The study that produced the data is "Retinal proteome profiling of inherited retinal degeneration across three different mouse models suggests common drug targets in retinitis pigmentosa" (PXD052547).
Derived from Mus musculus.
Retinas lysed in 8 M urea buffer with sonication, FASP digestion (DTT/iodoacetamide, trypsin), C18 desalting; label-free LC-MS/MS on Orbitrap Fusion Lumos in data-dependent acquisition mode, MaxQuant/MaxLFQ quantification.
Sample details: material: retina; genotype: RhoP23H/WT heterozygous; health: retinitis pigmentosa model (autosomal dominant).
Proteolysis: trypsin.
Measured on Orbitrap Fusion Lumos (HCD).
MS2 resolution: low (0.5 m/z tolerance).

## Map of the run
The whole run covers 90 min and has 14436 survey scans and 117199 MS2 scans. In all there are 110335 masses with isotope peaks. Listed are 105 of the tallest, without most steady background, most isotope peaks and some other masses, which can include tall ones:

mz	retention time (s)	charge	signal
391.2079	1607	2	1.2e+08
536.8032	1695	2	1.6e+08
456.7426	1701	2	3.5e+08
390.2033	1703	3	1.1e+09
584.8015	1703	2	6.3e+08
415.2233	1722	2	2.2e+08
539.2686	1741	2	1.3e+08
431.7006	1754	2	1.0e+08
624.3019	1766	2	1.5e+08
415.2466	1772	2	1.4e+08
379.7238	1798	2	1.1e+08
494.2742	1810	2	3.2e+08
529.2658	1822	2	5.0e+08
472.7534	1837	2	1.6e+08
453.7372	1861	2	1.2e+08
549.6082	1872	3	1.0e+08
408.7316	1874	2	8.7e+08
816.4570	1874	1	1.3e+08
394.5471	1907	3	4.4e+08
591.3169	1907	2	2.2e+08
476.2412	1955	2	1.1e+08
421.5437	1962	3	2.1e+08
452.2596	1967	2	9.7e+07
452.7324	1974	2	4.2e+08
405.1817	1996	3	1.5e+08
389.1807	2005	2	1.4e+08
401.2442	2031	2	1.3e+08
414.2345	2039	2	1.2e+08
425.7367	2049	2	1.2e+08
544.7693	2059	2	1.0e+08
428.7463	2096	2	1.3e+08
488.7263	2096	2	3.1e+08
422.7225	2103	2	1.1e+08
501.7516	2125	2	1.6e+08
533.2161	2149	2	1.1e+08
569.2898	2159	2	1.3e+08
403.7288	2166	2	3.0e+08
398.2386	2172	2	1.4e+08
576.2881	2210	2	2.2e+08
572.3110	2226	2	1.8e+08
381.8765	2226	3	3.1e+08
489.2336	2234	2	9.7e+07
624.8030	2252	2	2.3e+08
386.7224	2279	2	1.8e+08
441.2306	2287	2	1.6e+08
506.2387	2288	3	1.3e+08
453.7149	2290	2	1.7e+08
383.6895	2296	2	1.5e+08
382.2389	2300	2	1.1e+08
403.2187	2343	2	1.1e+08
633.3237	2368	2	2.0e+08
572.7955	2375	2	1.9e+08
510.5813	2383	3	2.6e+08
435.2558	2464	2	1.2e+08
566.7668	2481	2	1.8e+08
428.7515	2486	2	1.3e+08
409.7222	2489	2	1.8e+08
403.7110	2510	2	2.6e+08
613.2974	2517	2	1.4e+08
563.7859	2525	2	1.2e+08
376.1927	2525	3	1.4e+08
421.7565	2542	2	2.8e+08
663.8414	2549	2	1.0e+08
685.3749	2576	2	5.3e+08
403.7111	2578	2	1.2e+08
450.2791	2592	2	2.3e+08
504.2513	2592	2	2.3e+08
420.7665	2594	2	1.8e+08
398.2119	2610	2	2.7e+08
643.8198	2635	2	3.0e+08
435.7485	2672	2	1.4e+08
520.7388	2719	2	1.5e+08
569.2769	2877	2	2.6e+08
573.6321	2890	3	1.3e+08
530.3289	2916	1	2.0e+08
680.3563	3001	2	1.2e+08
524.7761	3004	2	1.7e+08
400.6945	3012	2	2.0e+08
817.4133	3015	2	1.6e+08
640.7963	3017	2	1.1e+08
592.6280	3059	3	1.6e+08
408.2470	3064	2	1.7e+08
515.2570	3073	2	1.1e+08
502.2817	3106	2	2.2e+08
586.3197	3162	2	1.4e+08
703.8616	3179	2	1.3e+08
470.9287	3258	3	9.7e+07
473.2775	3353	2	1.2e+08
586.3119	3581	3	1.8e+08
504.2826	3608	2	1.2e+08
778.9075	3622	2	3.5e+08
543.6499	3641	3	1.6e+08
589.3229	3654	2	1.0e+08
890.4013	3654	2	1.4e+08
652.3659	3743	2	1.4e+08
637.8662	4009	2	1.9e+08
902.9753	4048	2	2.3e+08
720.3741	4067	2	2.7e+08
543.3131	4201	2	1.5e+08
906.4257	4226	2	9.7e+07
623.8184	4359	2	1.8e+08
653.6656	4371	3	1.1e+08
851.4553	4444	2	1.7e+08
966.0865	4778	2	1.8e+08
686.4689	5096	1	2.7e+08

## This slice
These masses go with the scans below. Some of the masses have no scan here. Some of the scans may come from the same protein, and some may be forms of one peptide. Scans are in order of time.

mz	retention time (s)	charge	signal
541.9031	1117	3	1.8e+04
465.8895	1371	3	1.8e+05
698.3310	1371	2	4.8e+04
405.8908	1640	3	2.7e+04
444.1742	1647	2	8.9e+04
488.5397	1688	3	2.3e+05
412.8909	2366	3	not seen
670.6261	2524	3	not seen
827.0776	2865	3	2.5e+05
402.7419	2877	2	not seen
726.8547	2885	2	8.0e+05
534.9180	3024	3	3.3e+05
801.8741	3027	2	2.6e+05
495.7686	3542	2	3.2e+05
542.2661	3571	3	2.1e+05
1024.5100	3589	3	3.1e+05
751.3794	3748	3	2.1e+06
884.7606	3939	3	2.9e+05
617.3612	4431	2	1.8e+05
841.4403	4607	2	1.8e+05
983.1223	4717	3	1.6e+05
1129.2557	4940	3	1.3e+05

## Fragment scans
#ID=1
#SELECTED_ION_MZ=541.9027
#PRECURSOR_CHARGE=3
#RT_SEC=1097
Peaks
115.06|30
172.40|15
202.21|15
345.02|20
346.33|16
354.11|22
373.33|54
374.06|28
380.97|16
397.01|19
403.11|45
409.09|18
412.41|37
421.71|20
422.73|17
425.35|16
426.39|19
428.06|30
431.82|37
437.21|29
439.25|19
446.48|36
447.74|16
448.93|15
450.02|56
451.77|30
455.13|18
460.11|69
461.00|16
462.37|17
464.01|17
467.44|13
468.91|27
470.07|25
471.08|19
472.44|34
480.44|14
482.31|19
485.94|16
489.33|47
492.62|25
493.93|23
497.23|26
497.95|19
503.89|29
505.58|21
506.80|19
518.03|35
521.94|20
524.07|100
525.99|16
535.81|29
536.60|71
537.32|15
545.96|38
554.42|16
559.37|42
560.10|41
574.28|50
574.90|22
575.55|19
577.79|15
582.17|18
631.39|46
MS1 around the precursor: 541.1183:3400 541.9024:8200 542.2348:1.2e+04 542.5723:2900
Possible peptides: {"PPGGGGGGGGGGGGGGGGGGGGGGR": 0.65, "PTHSGGGGGGGGGGGGGGGGGGR": 0.20}
Fragments explained for the first candidate: 346.33 -> y_4; 403.11 -> y_5; 460.11 -> y_6; 574.28 -> y_8; 631.39 -> y_9; 373.33 -> y_11^2; 537.32 -> b_8; 468.91 -> b_15^2; 497.23 -> b_16^2; 554.42 -> b_18^2; 461.00 -> y_6 13C

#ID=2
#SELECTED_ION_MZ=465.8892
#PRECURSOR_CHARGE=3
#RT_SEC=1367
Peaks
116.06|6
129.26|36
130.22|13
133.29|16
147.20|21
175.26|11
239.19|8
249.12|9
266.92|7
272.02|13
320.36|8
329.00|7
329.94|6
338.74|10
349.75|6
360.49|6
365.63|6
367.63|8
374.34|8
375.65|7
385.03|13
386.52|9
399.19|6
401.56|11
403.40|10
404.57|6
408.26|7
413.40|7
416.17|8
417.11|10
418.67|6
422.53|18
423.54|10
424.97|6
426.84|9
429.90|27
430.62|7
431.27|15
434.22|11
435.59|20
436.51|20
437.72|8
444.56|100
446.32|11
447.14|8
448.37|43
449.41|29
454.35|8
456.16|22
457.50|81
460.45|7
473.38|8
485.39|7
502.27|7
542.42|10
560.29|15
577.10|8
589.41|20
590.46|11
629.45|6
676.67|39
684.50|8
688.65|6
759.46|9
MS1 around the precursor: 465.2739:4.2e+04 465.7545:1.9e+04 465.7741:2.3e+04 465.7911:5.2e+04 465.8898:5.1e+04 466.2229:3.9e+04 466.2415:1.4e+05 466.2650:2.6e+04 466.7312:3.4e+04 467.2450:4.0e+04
Possible peptides: {"KQESSC(+57.02)SSQNIK": 0.99}
Peaks accounted for: 147.20 -> y_1; 374.34 -> y_3; 502.27 -> y_4; 589.41 -> y_5; 676.67 -> y_6; 338.74 -> y_6^2; 418.67 -> y_7^2; 473.38 -> b_4; 560.29 -> b_5; 485.39 -> y_4-NH3; 239.19 -> b_2-H2O; 542.42 -> b_5-H2O; 129.26 -> b_2^2 or y_1-H2O

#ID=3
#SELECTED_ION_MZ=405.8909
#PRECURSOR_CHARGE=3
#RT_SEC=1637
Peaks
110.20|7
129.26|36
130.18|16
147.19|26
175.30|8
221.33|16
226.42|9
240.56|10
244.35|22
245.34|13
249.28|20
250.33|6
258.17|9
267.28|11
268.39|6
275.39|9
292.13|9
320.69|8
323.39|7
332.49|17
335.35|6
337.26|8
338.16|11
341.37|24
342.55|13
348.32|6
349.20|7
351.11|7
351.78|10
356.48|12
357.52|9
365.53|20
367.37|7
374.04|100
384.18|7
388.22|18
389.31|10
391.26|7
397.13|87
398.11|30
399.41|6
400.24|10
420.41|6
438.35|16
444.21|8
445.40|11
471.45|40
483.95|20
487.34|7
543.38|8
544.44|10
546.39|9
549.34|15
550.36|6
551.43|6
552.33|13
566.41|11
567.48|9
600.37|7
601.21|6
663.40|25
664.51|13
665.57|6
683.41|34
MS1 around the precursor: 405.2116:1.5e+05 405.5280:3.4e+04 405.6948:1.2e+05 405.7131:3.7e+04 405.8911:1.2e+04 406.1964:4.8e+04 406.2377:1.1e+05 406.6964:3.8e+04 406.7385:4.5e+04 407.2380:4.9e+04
Possible peptides: {"EEDNQLIVKK": 0.85}
Peaks accounted for: 147.19 -> y_1; 487.34 -> y_4; 600.37 -> y_5; 471.45 -> b_8^2; 258.17 -> y_2-NH3; 374.04 -> b_3 or y_3

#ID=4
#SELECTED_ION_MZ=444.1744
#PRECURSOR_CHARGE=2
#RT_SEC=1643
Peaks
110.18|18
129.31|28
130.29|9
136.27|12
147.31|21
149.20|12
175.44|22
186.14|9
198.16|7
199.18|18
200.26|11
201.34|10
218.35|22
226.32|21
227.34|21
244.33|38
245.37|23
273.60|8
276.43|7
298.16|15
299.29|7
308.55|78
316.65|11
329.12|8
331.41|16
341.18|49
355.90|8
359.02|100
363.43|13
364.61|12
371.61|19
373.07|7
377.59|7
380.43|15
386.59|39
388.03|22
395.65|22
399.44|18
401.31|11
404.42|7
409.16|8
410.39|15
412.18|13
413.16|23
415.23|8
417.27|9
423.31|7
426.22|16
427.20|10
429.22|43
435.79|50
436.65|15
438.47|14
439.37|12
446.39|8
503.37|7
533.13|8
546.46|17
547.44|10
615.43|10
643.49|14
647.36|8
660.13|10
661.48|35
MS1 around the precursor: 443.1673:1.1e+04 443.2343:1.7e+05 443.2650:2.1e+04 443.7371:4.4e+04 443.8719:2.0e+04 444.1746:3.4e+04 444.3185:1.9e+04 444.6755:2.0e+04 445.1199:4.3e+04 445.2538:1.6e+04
Possible peptides: {"EDNC(+57.02)GHR": 0.60}
Peaks accounted for: 175.44 -> y_1; 643.49 -> y_5; 227.34 -> b_2-H2O; 341.18 -> b_3-H2O; 331.41 -> a_3; 110.18 -> H immonium

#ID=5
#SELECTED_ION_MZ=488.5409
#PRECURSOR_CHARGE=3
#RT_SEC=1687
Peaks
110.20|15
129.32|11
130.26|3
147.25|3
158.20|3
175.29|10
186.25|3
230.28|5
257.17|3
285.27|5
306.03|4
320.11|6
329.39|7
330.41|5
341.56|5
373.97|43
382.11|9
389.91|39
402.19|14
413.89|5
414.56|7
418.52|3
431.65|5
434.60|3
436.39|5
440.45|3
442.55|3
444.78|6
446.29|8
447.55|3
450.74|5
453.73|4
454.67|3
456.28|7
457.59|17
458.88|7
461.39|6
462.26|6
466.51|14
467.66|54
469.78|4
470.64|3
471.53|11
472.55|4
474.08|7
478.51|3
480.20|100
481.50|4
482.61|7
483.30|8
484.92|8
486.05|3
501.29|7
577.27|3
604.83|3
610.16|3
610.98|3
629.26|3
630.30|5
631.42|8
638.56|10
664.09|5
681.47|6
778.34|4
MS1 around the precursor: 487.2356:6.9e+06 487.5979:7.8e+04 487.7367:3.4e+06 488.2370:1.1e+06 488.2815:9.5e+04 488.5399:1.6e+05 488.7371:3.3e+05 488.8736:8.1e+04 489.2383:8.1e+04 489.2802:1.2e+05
Possible peptides: {"HFSEHPSM(+15.99)SNM(+15.99)K": 0.90}
Peaks accounted for: 147.25 -> y_1; 285.27 -> b_2; 501.29 -> b_4; 257.17 -> a_2; 110.20 -> H immonium

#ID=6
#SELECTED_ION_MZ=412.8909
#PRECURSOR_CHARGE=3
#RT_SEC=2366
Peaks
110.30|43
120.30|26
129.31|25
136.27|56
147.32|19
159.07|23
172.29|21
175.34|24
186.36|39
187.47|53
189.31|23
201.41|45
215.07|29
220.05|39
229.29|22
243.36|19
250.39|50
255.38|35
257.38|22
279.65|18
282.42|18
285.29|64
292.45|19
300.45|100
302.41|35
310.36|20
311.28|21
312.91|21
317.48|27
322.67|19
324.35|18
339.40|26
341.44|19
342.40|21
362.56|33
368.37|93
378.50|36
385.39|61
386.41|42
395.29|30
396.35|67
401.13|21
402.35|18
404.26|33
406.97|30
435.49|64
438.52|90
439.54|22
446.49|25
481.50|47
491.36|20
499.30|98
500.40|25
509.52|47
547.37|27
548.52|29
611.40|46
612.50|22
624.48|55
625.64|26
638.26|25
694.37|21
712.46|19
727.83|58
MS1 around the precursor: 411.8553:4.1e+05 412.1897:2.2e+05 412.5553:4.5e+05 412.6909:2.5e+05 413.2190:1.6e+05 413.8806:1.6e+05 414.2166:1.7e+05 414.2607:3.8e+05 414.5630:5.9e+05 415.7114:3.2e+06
Possible peptides: {"HFTILDAPGHK via the M+1 peak": 0.85}
Peaks accounted for: 147.32 -> y_1; 341.44 -> y_3; 438.52 -> y_4; 509.52 -> y_5; 255.38 -> y_5^2; 624.48 -> y_6; 312.91 -> y_6^2; 285.29 -> b_2; 250.39 -> b_4^2; 129.31 -> y_1-H2O; 324.35 -> y_3-NH3; 368.37 -> b_3-H2O; 481.50 -> b_4-H2O; 257.38 -> a_2; 406.97 -> prec-H2O^3; 110.30 -> H immonium; 120.30 -> F immonium; 439.54 -> y_4 13C; 625.64 -> y_6 13C

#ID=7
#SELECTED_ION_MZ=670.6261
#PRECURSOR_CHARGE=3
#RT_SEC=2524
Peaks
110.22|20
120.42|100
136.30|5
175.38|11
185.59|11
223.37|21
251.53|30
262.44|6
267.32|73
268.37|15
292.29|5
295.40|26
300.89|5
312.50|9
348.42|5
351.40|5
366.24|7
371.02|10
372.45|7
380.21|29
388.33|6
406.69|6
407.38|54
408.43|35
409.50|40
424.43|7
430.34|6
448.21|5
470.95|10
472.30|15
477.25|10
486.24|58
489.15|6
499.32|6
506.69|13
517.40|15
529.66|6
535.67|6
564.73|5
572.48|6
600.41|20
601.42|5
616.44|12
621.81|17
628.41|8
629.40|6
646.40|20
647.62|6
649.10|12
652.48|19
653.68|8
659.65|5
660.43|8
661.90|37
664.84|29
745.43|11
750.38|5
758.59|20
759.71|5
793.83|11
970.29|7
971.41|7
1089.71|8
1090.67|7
Possible peptides: {"FFESYHEVPDGTQ(+0.98)C(+57.02)HR": 0.85}
Peaks accounted for: 175.38 -> y_1; 312.50 -> y_2; 472.30 -> y_3; 486.24 -> y_8^2; 600.41 -> y_10^2; 793.83 -> y_13^2; 621.81 -> y_15^3; 295.40 -> b_2; 424.43 -> b_3; 470.95 -> b_7^2; 267.32 -> a_2; 664.84 -> prec-H2O^3; 110.22 -> H immonium; 120.42 -> F immonium; 136.30 -> Y immonium

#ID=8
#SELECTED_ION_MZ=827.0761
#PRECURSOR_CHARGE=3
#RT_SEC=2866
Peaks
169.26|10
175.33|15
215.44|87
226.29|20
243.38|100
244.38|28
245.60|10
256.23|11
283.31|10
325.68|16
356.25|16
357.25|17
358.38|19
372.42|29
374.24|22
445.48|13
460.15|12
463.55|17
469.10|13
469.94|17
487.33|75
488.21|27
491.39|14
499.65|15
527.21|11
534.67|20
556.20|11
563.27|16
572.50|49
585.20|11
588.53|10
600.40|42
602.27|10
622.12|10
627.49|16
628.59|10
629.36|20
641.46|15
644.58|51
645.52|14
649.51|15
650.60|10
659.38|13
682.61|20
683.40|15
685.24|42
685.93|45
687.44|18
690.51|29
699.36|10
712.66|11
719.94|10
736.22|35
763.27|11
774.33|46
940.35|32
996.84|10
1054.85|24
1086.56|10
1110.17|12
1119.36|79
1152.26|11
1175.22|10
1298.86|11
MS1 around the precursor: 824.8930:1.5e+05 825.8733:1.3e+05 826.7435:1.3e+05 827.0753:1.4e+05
Possible peptides: {"LEEDISSSM(+15.99)TN(+0.98)STAASRPPVTLR": 0.55, "LEEDISSSM(+15.99)TNSTAASRPPVTLR via the M+1 peak": 0.15}
Fragments explained for the first candidate: 175.33 -> y_1; 682.61 -> y_6; 463.55 -> y_8^2; 585.20 -> y_11^2; 685.93 -> y_13^2; 736.22 -> y_14^2; 940.35 -> y_18^2; 1054.85 -> y_20^2; 1119.36 -> y_21^2; 243.38 -> b_2; 487.33 -> b_4; 600.40 -> b_5; 687.44 -> b_6; 774.33 -> b_7; 215.44 -> a_2; 372.42 -> b_3 or y_3-NH3; 534.67 -> y_10^2 or y_15-H2O^3; 996.84 -> y_9 or b_19^2; 488.21 -> b_4 13C

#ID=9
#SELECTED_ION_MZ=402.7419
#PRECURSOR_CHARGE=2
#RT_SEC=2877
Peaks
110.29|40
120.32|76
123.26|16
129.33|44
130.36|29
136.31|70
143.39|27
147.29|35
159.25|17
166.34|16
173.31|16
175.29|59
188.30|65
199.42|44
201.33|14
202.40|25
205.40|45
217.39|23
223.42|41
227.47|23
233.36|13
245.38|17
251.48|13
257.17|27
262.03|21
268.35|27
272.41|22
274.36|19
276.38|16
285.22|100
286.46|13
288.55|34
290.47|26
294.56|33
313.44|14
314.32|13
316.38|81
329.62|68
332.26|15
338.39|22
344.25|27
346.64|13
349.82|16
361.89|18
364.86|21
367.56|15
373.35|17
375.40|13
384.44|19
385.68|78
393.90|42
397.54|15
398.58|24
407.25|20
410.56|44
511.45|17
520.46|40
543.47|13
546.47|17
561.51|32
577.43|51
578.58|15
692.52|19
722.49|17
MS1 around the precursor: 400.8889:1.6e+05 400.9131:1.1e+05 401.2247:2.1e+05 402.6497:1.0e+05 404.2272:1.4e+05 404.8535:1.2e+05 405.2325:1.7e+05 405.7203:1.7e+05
Possible peptides: {"RAGILM(+15.99)K": 0.95}
Peaks accounted for: 147.29 -> y_1; 407.25 -> y_3; 520.46 -> y_4; 577.43 -> y_5; 285.22 -> b_3; 511.45 -> b_5; 268.35 -> b_3-NH3; 129.33 -> a_1; 257.17 -> a_3; 393.90 -> prec-H2O^2; 578.58 -> y_5 13C

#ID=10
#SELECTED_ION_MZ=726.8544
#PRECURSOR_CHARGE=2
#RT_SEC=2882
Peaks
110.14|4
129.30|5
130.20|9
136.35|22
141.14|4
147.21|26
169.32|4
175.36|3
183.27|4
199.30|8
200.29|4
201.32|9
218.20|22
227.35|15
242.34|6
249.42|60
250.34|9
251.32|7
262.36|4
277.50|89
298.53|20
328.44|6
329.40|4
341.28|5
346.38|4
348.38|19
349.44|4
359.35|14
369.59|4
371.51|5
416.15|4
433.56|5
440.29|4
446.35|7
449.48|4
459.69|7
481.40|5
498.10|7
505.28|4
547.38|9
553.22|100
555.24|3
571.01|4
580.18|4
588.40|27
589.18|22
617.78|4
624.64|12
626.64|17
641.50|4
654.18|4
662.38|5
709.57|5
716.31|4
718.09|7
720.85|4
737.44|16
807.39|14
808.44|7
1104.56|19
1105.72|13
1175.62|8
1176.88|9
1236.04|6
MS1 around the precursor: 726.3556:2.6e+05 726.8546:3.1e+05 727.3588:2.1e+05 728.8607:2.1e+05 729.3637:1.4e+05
Possible peptides: no confident match

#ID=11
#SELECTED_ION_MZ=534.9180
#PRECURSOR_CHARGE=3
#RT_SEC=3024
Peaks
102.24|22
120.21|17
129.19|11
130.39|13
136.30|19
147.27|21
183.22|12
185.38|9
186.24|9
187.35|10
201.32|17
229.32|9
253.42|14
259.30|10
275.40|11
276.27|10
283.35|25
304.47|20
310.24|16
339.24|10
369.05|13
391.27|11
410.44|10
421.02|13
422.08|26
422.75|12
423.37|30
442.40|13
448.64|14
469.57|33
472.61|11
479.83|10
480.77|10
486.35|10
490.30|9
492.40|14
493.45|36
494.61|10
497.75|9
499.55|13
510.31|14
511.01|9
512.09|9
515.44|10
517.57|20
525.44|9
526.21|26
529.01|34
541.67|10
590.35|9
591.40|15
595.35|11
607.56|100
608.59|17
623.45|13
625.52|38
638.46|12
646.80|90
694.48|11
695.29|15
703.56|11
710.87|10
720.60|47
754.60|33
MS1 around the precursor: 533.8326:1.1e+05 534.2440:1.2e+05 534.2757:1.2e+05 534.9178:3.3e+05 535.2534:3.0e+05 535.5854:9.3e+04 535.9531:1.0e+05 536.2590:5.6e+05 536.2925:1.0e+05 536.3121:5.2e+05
Possible peptides: {"DHGLSDEELNAFQK": 0.99}
Peaks accounted for: 147.27 -> y_1; 275.40 -> y_2; 493.45 -> y_4; 607.56 -> y_5; 720.60 -> y_6; 310.24 -> b_3; 423.37 -> b_4; 510.31 -> b_5; 625.52 -> b_6; 754.60 -> b_7; 442.40 -> b_8^2; 703.56 -> y_6-NH3; 492.40 -> b_5-H2O; 529.01 -> prec-H2O^3; 120.21 -> F immonium; 494.61 -> y_4 13C; 608.59 -> y_5 13C

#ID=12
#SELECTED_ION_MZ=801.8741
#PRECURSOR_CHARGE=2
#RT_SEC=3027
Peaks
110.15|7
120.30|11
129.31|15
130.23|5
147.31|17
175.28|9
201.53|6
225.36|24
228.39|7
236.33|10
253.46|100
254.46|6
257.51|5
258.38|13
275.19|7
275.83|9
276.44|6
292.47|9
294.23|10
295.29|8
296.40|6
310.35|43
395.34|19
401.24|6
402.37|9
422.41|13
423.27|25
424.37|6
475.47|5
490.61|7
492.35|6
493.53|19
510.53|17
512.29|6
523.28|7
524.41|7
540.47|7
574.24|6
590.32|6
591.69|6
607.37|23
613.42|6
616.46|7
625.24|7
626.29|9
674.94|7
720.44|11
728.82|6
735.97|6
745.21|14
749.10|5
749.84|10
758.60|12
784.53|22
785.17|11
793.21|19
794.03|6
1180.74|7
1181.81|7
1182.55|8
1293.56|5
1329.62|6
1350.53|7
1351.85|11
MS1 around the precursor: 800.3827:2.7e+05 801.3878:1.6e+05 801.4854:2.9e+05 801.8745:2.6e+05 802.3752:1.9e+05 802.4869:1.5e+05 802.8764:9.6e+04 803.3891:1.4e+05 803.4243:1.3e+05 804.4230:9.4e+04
The same neutral mass as scan 11, in a different charge state and at about the same time. Shared peaks include scan 11's b_3, b_4, b_5, b_6, y_1, y_2, y_4 and y_6.
Possible peptides: {"DHGLSDEELNAFQK": 0.99}
Peaks accounted for: 147.31 -> y_1; 275.19 -> y_2; 422.41 -> y_3; 493.53 -> y_4; 720.44 -> y_6; 1180.74 -> y_10; 253.46 -> b_2; 310.35 -> b_3; 423.27 -> b_4; 510.53 -> b_5; 625.24 -> b_6; 1181.81 -> b_11; 129.31 -> y_1-H2O; 258.38 -> y_2-NH3; 475.47 -> y_4-H2O; 590.32 -> y_5-NH3; 292.47 -> b_3-H2O; 492.35 -> b_5-H2O; 225.36 -> a_2; 395.34 -> a_4; 607.37 -> y_5 or b_6-H2O; 793.21 -> prec-H2O^2; 110.15 -> H immonium; 120.30 -> F immonium; 424.37 -> b_4 13C

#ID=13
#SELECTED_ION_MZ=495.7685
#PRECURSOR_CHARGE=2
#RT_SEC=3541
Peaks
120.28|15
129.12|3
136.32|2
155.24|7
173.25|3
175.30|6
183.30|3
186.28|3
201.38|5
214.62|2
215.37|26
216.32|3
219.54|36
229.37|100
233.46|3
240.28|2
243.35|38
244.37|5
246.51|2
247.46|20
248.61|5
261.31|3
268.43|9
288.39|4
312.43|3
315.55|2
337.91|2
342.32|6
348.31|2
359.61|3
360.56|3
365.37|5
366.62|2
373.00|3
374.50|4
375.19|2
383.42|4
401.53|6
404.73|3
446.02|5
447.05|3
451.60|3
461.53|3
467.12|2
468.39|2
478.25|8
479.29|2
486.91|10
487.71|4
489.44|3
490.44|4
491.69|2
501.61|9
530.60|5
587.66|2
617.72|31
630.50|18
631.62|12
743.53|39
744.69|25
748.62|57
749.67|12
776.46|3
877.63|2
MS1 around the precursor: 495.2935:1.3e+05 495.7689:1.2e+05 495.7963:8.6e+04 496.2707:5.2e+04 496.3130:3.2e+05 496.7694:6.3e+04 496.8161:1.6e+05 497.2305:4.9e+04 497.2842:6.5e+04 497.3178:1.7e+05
Possible peptides: {"LEMSELLR": 0.99}
Peaks accounted for: 175.30 -> y_1; 288.39 -> y_2; 401.53 -> y_3; 530.60 -> y_4; 617.72 -> y_5; 748.62 -> y_6; 877.63 -> y_7; 243.35 -> b_2; 374.50 -> b_3; 461.53 -> b_4; 215.37 -> a_2; 486.91 -> prec-H2O^2; 749.67 -> y_6 13C

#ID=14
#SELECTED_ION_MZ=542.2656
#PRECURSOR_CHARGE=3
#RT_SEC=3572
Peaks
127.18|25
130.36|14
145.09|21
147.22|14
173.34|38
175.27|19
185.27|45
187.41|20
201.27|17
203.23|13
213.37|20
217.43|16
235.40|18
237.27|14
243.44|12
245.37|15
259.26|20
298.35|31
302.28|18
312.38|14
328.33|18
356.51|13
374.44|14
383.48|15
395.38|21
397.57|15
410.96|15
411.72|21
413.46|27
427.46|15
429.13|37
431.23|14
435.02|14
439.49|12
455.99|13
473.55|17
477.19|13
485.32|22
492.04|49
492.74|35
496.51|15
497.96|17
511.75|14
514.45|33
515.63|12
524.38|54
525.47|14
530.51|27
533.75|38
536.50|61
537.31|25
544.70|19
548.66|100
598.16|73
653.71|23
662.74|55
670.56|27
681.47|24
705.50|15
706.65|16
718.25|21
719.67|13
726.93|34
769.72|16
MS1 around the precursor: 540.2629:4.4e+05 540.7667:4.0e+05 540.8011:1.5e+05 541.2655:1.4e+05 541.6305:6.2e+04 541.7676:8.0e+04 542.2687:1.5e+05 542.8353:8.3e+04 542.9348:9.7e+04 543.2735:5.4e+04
Possible peptides: {"GDEEVISTLHYFSK": 0.98}
Peaks accounted for: 147.22 -> y_1; 681.47 -> y_5; 492.04 -> y_8^2; 548.66 -> y_9^2; 598.16 -> y_10^2; 662.74 -> y_11^2; 726.93 -> y_12^2; 173.34 -> b_2; 302.28 -> b_3; 431.23 -> b_4; 530.51 -> b_5; 536.50 -> prec-H2O^3

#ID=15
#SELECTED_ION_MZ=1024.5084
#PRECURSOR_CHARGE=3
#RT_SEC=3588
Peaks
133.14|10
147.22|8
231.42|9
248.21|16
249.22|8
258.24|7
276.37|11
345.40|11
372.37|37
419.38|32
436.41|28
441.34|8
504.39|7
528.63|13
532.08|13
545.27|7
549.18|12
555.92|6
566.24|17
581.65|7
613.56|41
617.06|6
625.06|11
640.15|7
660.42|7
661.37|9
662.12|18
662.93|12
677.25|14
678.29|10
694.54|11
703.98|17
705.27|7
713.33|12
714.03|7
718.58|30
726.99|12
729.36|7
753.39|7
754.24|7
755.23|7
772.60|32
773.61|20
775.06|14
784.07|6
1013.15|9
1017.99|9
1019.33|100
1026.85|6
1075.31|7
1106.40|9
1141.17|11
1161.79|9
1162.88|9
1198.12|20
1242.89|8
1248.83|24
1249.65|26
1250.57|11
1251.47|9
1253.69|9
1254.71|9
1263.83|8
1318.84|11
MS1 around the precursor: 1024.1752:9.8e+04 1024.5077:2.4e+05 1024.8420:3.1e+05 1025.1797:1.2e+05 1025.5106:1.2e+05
Possible peptides: {"QFC(+57.02)LQNAQHDPLLTGVSSSTN(+0.98)PFRPQK": 0.55, "QFC(+57.02)LQNAQ(+0.98)HDPLLTGVSSSTNPFRPQK": 0.15, "QFC(+57.02)LQNAQHDPLLTGVSSSTNPFRPQK via the M+1 peak": 0.05, "QFC(+57.02)LQN(+0.98)AQHDPLLTGVSSSTNPFRPQK": 0.05}
Fragments explained for the first candidate: 147.22 -> y_1; 372.37 -> y_3; 528.63 -> y_4; 772.60 -> y_6; 1249.65 -> y_11; 754.24 -> y_14^2; 1141.17 -> y_21^2; 1198.12 -> y_22^2; 1318.84 -> y_24^2; 276.37 -> b_2; 436.41 -> b_3; 677.25 -> b_5; 1242.89 -> b_10; 726.99 -> b_12^2; 694.54 -> y_13-H2O^2; 419.38 -> b_3-NH3; 660.42 -> b_5-NH3; 1263.83 -> b_23-H2O^2; 248.21 -> a_2; 773.61 -> y_6 13C; 1250.57 -> y_11 13C

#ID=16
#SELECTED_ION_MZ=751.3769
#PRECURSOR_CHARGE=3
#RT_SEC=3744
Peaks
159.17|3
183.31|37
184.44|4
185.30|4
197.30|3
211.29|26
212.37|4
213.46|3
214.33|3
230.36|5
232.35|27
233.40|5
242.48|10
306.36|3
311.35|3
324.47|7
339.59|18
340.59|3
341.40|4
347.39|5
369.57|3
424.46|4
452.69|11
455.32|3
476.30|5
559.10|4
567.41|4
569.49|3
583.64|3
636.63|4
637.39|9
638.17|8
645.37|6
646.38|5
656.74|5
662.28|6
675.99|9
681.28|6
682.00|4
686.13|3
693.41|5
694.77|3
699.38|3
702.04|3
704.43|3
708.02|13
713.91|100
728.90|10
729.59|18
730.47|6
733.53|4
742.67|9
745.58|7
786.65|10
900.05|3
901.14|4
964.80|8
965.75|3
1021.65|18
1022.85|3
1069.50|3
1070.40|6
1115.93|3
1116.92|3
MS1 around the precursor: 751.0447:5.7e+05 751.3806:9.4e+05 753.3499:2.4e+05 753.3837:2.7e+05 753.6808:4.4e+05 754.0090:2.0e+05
Possible peptides: {"LPLQLDDAIRPEVEGEEDGR via the M+1 peak": 0.60, "LPLQ(+0.98)LDDAIRPEVEGEEDGR": 0.25}
Fragments explained for the first candidate: 232.35 -> y_2; 347.39 -> y_3; 476.30 -> y_4; 662.28 -> y_6; 559.10 -> y_10^2; 728.90 -> y_13^2; 964.80 -> y_17^2; 211.29 -> b_2; 324.47 -> b_3; 452.69 -> b_4; 645.37 -> y_6-NH3; 306.36 -> b_3-H2O; 183.31 -> a_2; 786.65 -> y_14^2 or b_14-H2O^2

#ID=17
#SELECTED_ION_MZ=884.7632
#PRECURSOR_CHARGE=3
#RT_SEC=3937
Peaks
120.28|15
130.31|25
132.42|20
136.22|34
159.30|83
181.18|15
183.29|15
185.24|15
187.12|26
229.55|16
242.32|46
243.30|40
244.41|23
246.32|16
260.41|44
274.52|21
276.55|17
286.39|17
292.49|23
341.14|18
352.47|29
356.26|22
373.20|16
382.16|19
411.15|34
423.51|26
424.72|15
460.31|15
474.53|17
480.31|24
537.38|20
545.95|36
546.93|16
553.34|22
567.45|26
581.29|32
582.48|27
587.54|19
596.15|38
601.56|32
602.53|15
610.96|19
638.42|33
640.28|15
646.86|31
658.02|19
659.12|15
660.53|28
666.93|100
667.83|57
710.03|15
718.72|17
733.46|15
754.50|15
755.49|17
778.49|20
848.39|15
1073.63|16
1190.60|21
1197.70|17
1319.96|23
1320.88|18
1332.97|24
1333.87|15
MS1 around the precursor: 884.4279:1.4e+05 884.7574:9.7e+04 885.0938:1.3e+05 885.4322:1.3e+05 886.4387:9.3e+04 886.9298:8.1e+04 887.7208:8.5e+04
Possible peptides: unidentified

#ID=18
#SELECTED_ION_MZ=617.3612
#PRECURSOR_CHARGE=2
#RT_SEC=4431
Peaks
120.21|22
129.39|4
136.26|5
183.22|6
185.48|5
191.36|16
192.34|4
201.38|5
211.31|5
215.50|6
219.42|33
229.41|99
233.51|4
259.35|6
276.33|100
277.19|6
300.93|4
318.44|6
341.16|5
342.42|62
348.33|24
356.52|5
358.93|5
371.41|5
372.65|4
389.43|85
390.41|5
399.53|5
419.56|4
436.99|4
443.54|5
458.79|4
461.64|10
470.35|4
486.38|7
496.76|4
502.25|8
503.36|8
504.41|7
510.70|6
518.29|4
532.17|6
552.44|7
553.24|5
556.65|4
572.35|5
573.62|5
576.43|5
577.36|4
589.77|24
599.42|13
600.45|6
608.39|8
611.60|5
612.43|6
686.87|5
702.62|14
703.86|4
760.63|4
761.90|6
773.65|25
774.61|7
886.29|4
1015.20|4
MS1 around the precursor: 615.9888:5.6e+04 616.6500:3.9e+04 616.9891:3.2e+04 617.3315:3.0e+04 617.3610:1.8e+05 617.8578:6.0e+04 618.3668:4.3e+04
Possible peptides: {"FAEIALSLLEK": 0.99}
Peaks accounted for: 276.33 -> y_2; 389.43 -> y_3; 589.77 -> y_5; 702.62 -> y_6; 773.65 -> y_7; 219.42 -> b_2; 348.33 -> b_3; 461.64 -> b_4; 259.35 -> y_2-NH3; 371.41 -> y_3-H2O; 201.38 -> b_2-H2O; 443.54 -> b_4-H2O; 191.36 -> a_2; 608.39 -> prec-H2O^2; 390.41 -> y_3 13C; 774.61 -> y_7 13C

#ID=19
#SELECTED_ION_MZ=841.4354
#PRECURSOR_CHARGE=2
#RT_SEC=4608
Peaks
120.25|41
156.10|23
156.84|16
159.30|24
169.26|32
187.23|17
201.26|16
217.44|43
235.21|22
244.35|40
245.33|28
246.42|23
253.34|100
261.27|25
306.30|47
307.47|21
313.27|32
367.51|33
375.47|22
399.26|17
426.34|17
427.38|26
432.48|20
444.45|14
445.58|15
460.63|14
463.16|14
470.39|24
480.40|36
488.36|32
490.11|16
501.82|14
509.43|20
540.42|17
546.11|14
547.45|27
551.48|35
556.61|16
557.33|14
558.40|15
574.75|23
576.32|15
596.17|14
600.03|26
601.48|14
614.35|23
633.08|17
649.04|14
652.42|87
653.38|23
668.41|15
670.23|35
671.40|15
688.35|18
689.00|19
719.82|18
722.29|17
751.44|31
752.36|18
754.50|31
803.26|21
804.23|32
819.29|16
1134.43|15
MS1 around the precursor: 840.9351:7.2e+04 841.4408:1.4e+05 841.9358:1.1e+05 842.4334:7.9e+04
Possible peptides: {"HRGHSLDRAFQMVK": 0.15, "SAFLQAFLGNSLGEAR via the M+1 peak": 0.15}
Fragments explained for the first candidate: 652.42 -> y_5; 488.36 -> b_4; 688.35 -> b_6; 803.26 -> b_7; 480.40 -> b_8^2; 557.33 -> b_5-H2O; 558.40 -> b_5-NH3; 670.23 -> b_6-H2O; 120.25 -> F immonium; 653.38 -> y_5 13C

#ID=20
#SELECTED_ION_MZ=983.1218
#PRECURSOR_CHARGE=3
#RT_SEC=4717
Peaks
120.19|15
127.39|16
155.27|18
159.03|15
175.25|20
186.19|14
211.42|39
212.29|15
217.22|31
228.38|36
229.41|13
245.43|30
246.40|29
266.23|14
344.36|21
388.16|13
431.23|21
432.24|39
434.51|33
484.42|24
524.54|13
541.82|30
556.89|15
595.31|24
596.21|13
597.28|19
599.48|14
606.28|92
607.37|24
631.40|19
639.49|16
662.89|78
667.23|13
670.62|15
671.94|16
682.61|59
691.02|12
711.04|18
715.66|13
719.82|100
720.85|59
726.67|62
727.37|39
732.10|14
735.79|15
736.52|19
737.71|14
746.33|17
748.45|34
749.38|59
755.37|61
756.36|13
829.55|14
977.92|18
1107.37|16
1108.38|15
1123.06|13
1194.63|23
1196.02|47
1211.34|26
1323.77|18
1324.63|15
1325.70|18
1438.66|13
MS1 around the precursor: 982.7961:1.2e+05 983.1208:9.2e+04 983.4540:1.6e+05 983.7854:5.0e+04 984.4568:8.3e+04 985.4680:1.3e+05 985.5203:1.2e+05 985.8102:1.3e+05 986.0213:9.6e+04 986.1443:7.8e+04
Possible peptides: {"ARPPGQ(+0.98)EMVDELQGPFSYDFSYWAR": 0.65}
Peaks accounted for: 175.25 -> y_1; 432.24 -> y_3; 595.31 -> y_4; 682.61 -> y_5; 829.55 -> y_6; 1107.37 -> y_8; 1194.63 -> y_9; 1438.66 -> y_11; 748.45 -> y_12^2; 228.38 -> b_2; 484.42 -> b_9^2; 541.82 -> b_10^2; 606.28 -> b_11^2; 662.89 -> b_12^2; 726.67 -> b_13^2; 755.37 -> b_14^2; 1323.77 -> y_10-H2O; 120.19 -> F immonium; 159.03 -> W immonium

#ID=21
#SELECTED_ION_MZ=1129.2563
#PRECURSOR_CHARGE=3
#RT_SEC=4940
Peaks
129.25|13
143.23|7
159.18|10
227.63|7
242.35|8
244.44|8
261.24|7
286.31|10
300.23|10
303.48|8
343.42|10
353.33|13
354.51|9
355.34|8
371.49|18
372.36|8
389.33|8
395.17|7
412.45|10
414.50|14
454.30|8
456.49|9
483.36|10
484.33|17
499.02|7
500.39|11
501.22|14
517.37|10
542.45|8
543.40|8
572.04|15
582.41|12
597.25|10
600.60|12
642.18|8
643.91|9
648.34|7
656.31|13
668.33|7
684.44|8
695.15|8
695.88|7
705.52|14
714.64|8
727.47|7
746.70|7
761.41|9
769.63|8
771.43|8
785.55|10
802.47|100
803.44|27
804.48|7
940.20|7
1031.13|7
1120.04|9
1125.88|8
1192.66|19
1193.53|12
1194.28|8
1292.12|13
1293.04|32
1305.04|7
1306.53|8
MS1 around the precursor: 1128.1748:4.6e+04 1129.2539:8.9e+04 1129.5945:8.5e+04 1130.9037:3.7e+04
Possible peptides: {"AVDQSVLLLKPESELSPSWIYNLPGMQQNK via the M+1 peak": 0.55, "AVDQSVLLLKPESELSPSWIYN(+0.98)LPGMQQNK": 0.25}
Fragments explained for the first candidate: 261.24 -> y_2; 389.33 -> y_3; 517.37 -> y_4; 648.34 -> y_5; 705.52 -> y_6; 353.33 -> y_6^2; 802.47 -> y_7; 1192.66 -> y_10; 597.25 -> y_10^2; 286.31 -> b_3; 414.50 -> b_4; 501.22 -> b_5; 600.60 -> b_6; 129.25 -> y_1-H2O; 371.49 -> y_3-H2O; 500.39 -> y_4-NH3; 785.55 -> y_7-NH3; 483.36 -> b_5-H2O; 484.33 -> b_5-NH3; 582.41 -> b_6-H2O; 143.23 -> a_2; 159.18 -> W immonium; 803.44 -> y_7 13C; 1193.53 -> y_10 13C

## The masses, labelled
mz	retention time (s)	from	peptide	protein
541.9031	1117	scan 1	PPGGGGGGGGGGGGGGGGGGGGGGR (uncertain)	Epb41l1, if the peptide is right
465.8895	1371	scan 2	KQESSC(+57.02)SSQNIK	Appl2
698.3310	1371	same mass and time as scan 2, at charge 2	KQESSC(+57.02)SSQNIK	Appl2
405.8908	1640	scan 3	EEDNQLIVKK	Cd82
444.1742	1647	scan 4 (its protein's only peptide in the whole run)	EDNC(+57.02)GHR (uncertain)	Magel2, if the peptide is right (rests on one peptide)
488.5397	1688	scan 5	HFSEHPSM(+15.99)SNM(+15.99)K	Htatsf1
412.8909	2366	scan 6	HFTILDAPGHK via the M+1 peak	Gspt1 (or a close relative)
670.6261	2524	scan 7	FFESYHEVPDGTQ(+0.98)C(+57.02)HR	Ndufa11
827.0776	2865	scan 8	LEEDISSSM(+15.99)TN(+0.98)STAASRPPVTLR (uncertain)	Pcbp2, if the peptide is right
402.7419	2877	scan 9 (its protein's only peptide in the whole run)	RAGILM(+15.99)K	Mkrn1 (rests on one peptide)
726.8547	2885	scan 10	unassigned	-
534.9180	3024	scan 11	DHGLSDEELNAFQK	Rhot2
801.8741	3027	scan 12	DHGLSDEELNAFQK	Rhot2
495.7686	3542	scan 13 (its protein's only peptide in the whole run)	LEMSELLR	Samd11 (rests on one peptide)
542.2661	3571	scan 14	GDEEVISTLHYFSK	Appl2
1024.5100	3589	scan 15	QFC(+57.02)LQNAQHDPLLTGVSSSTN(+0.98)PFRPQK (modification uncertain)	Gng5
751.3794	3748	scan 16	LPLQLDDAIRPEVEGEEDGR via the M+1 peak (modification uncertain)	Dars1
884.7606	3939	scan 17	unassigned	-
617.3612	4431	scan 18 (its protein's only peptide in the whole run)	FAEIALSLLEK	Acsl6 (or a close relative) (rests on one peptide)
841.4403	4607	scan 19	HRGHSLDRAFQMVK (only a guess)	-
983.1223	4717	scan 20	ARPPGQ(+0.98)EMVDELQGPFSYDFSYWAR (uncertain)	Nomo1, if the peptide is right
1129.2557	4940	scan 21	AVDQSVLLLKPESELSPSWIYNLPGMQQNK via the M+1 peak (uncertain)	Mug1

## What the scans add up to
- Scans 2 and 14: 2 peptides of DCC-interacting protein 13-beta (Appl2, Q8K3G9). These scans cover residues 78-91 and 407-418 of its 662 residues.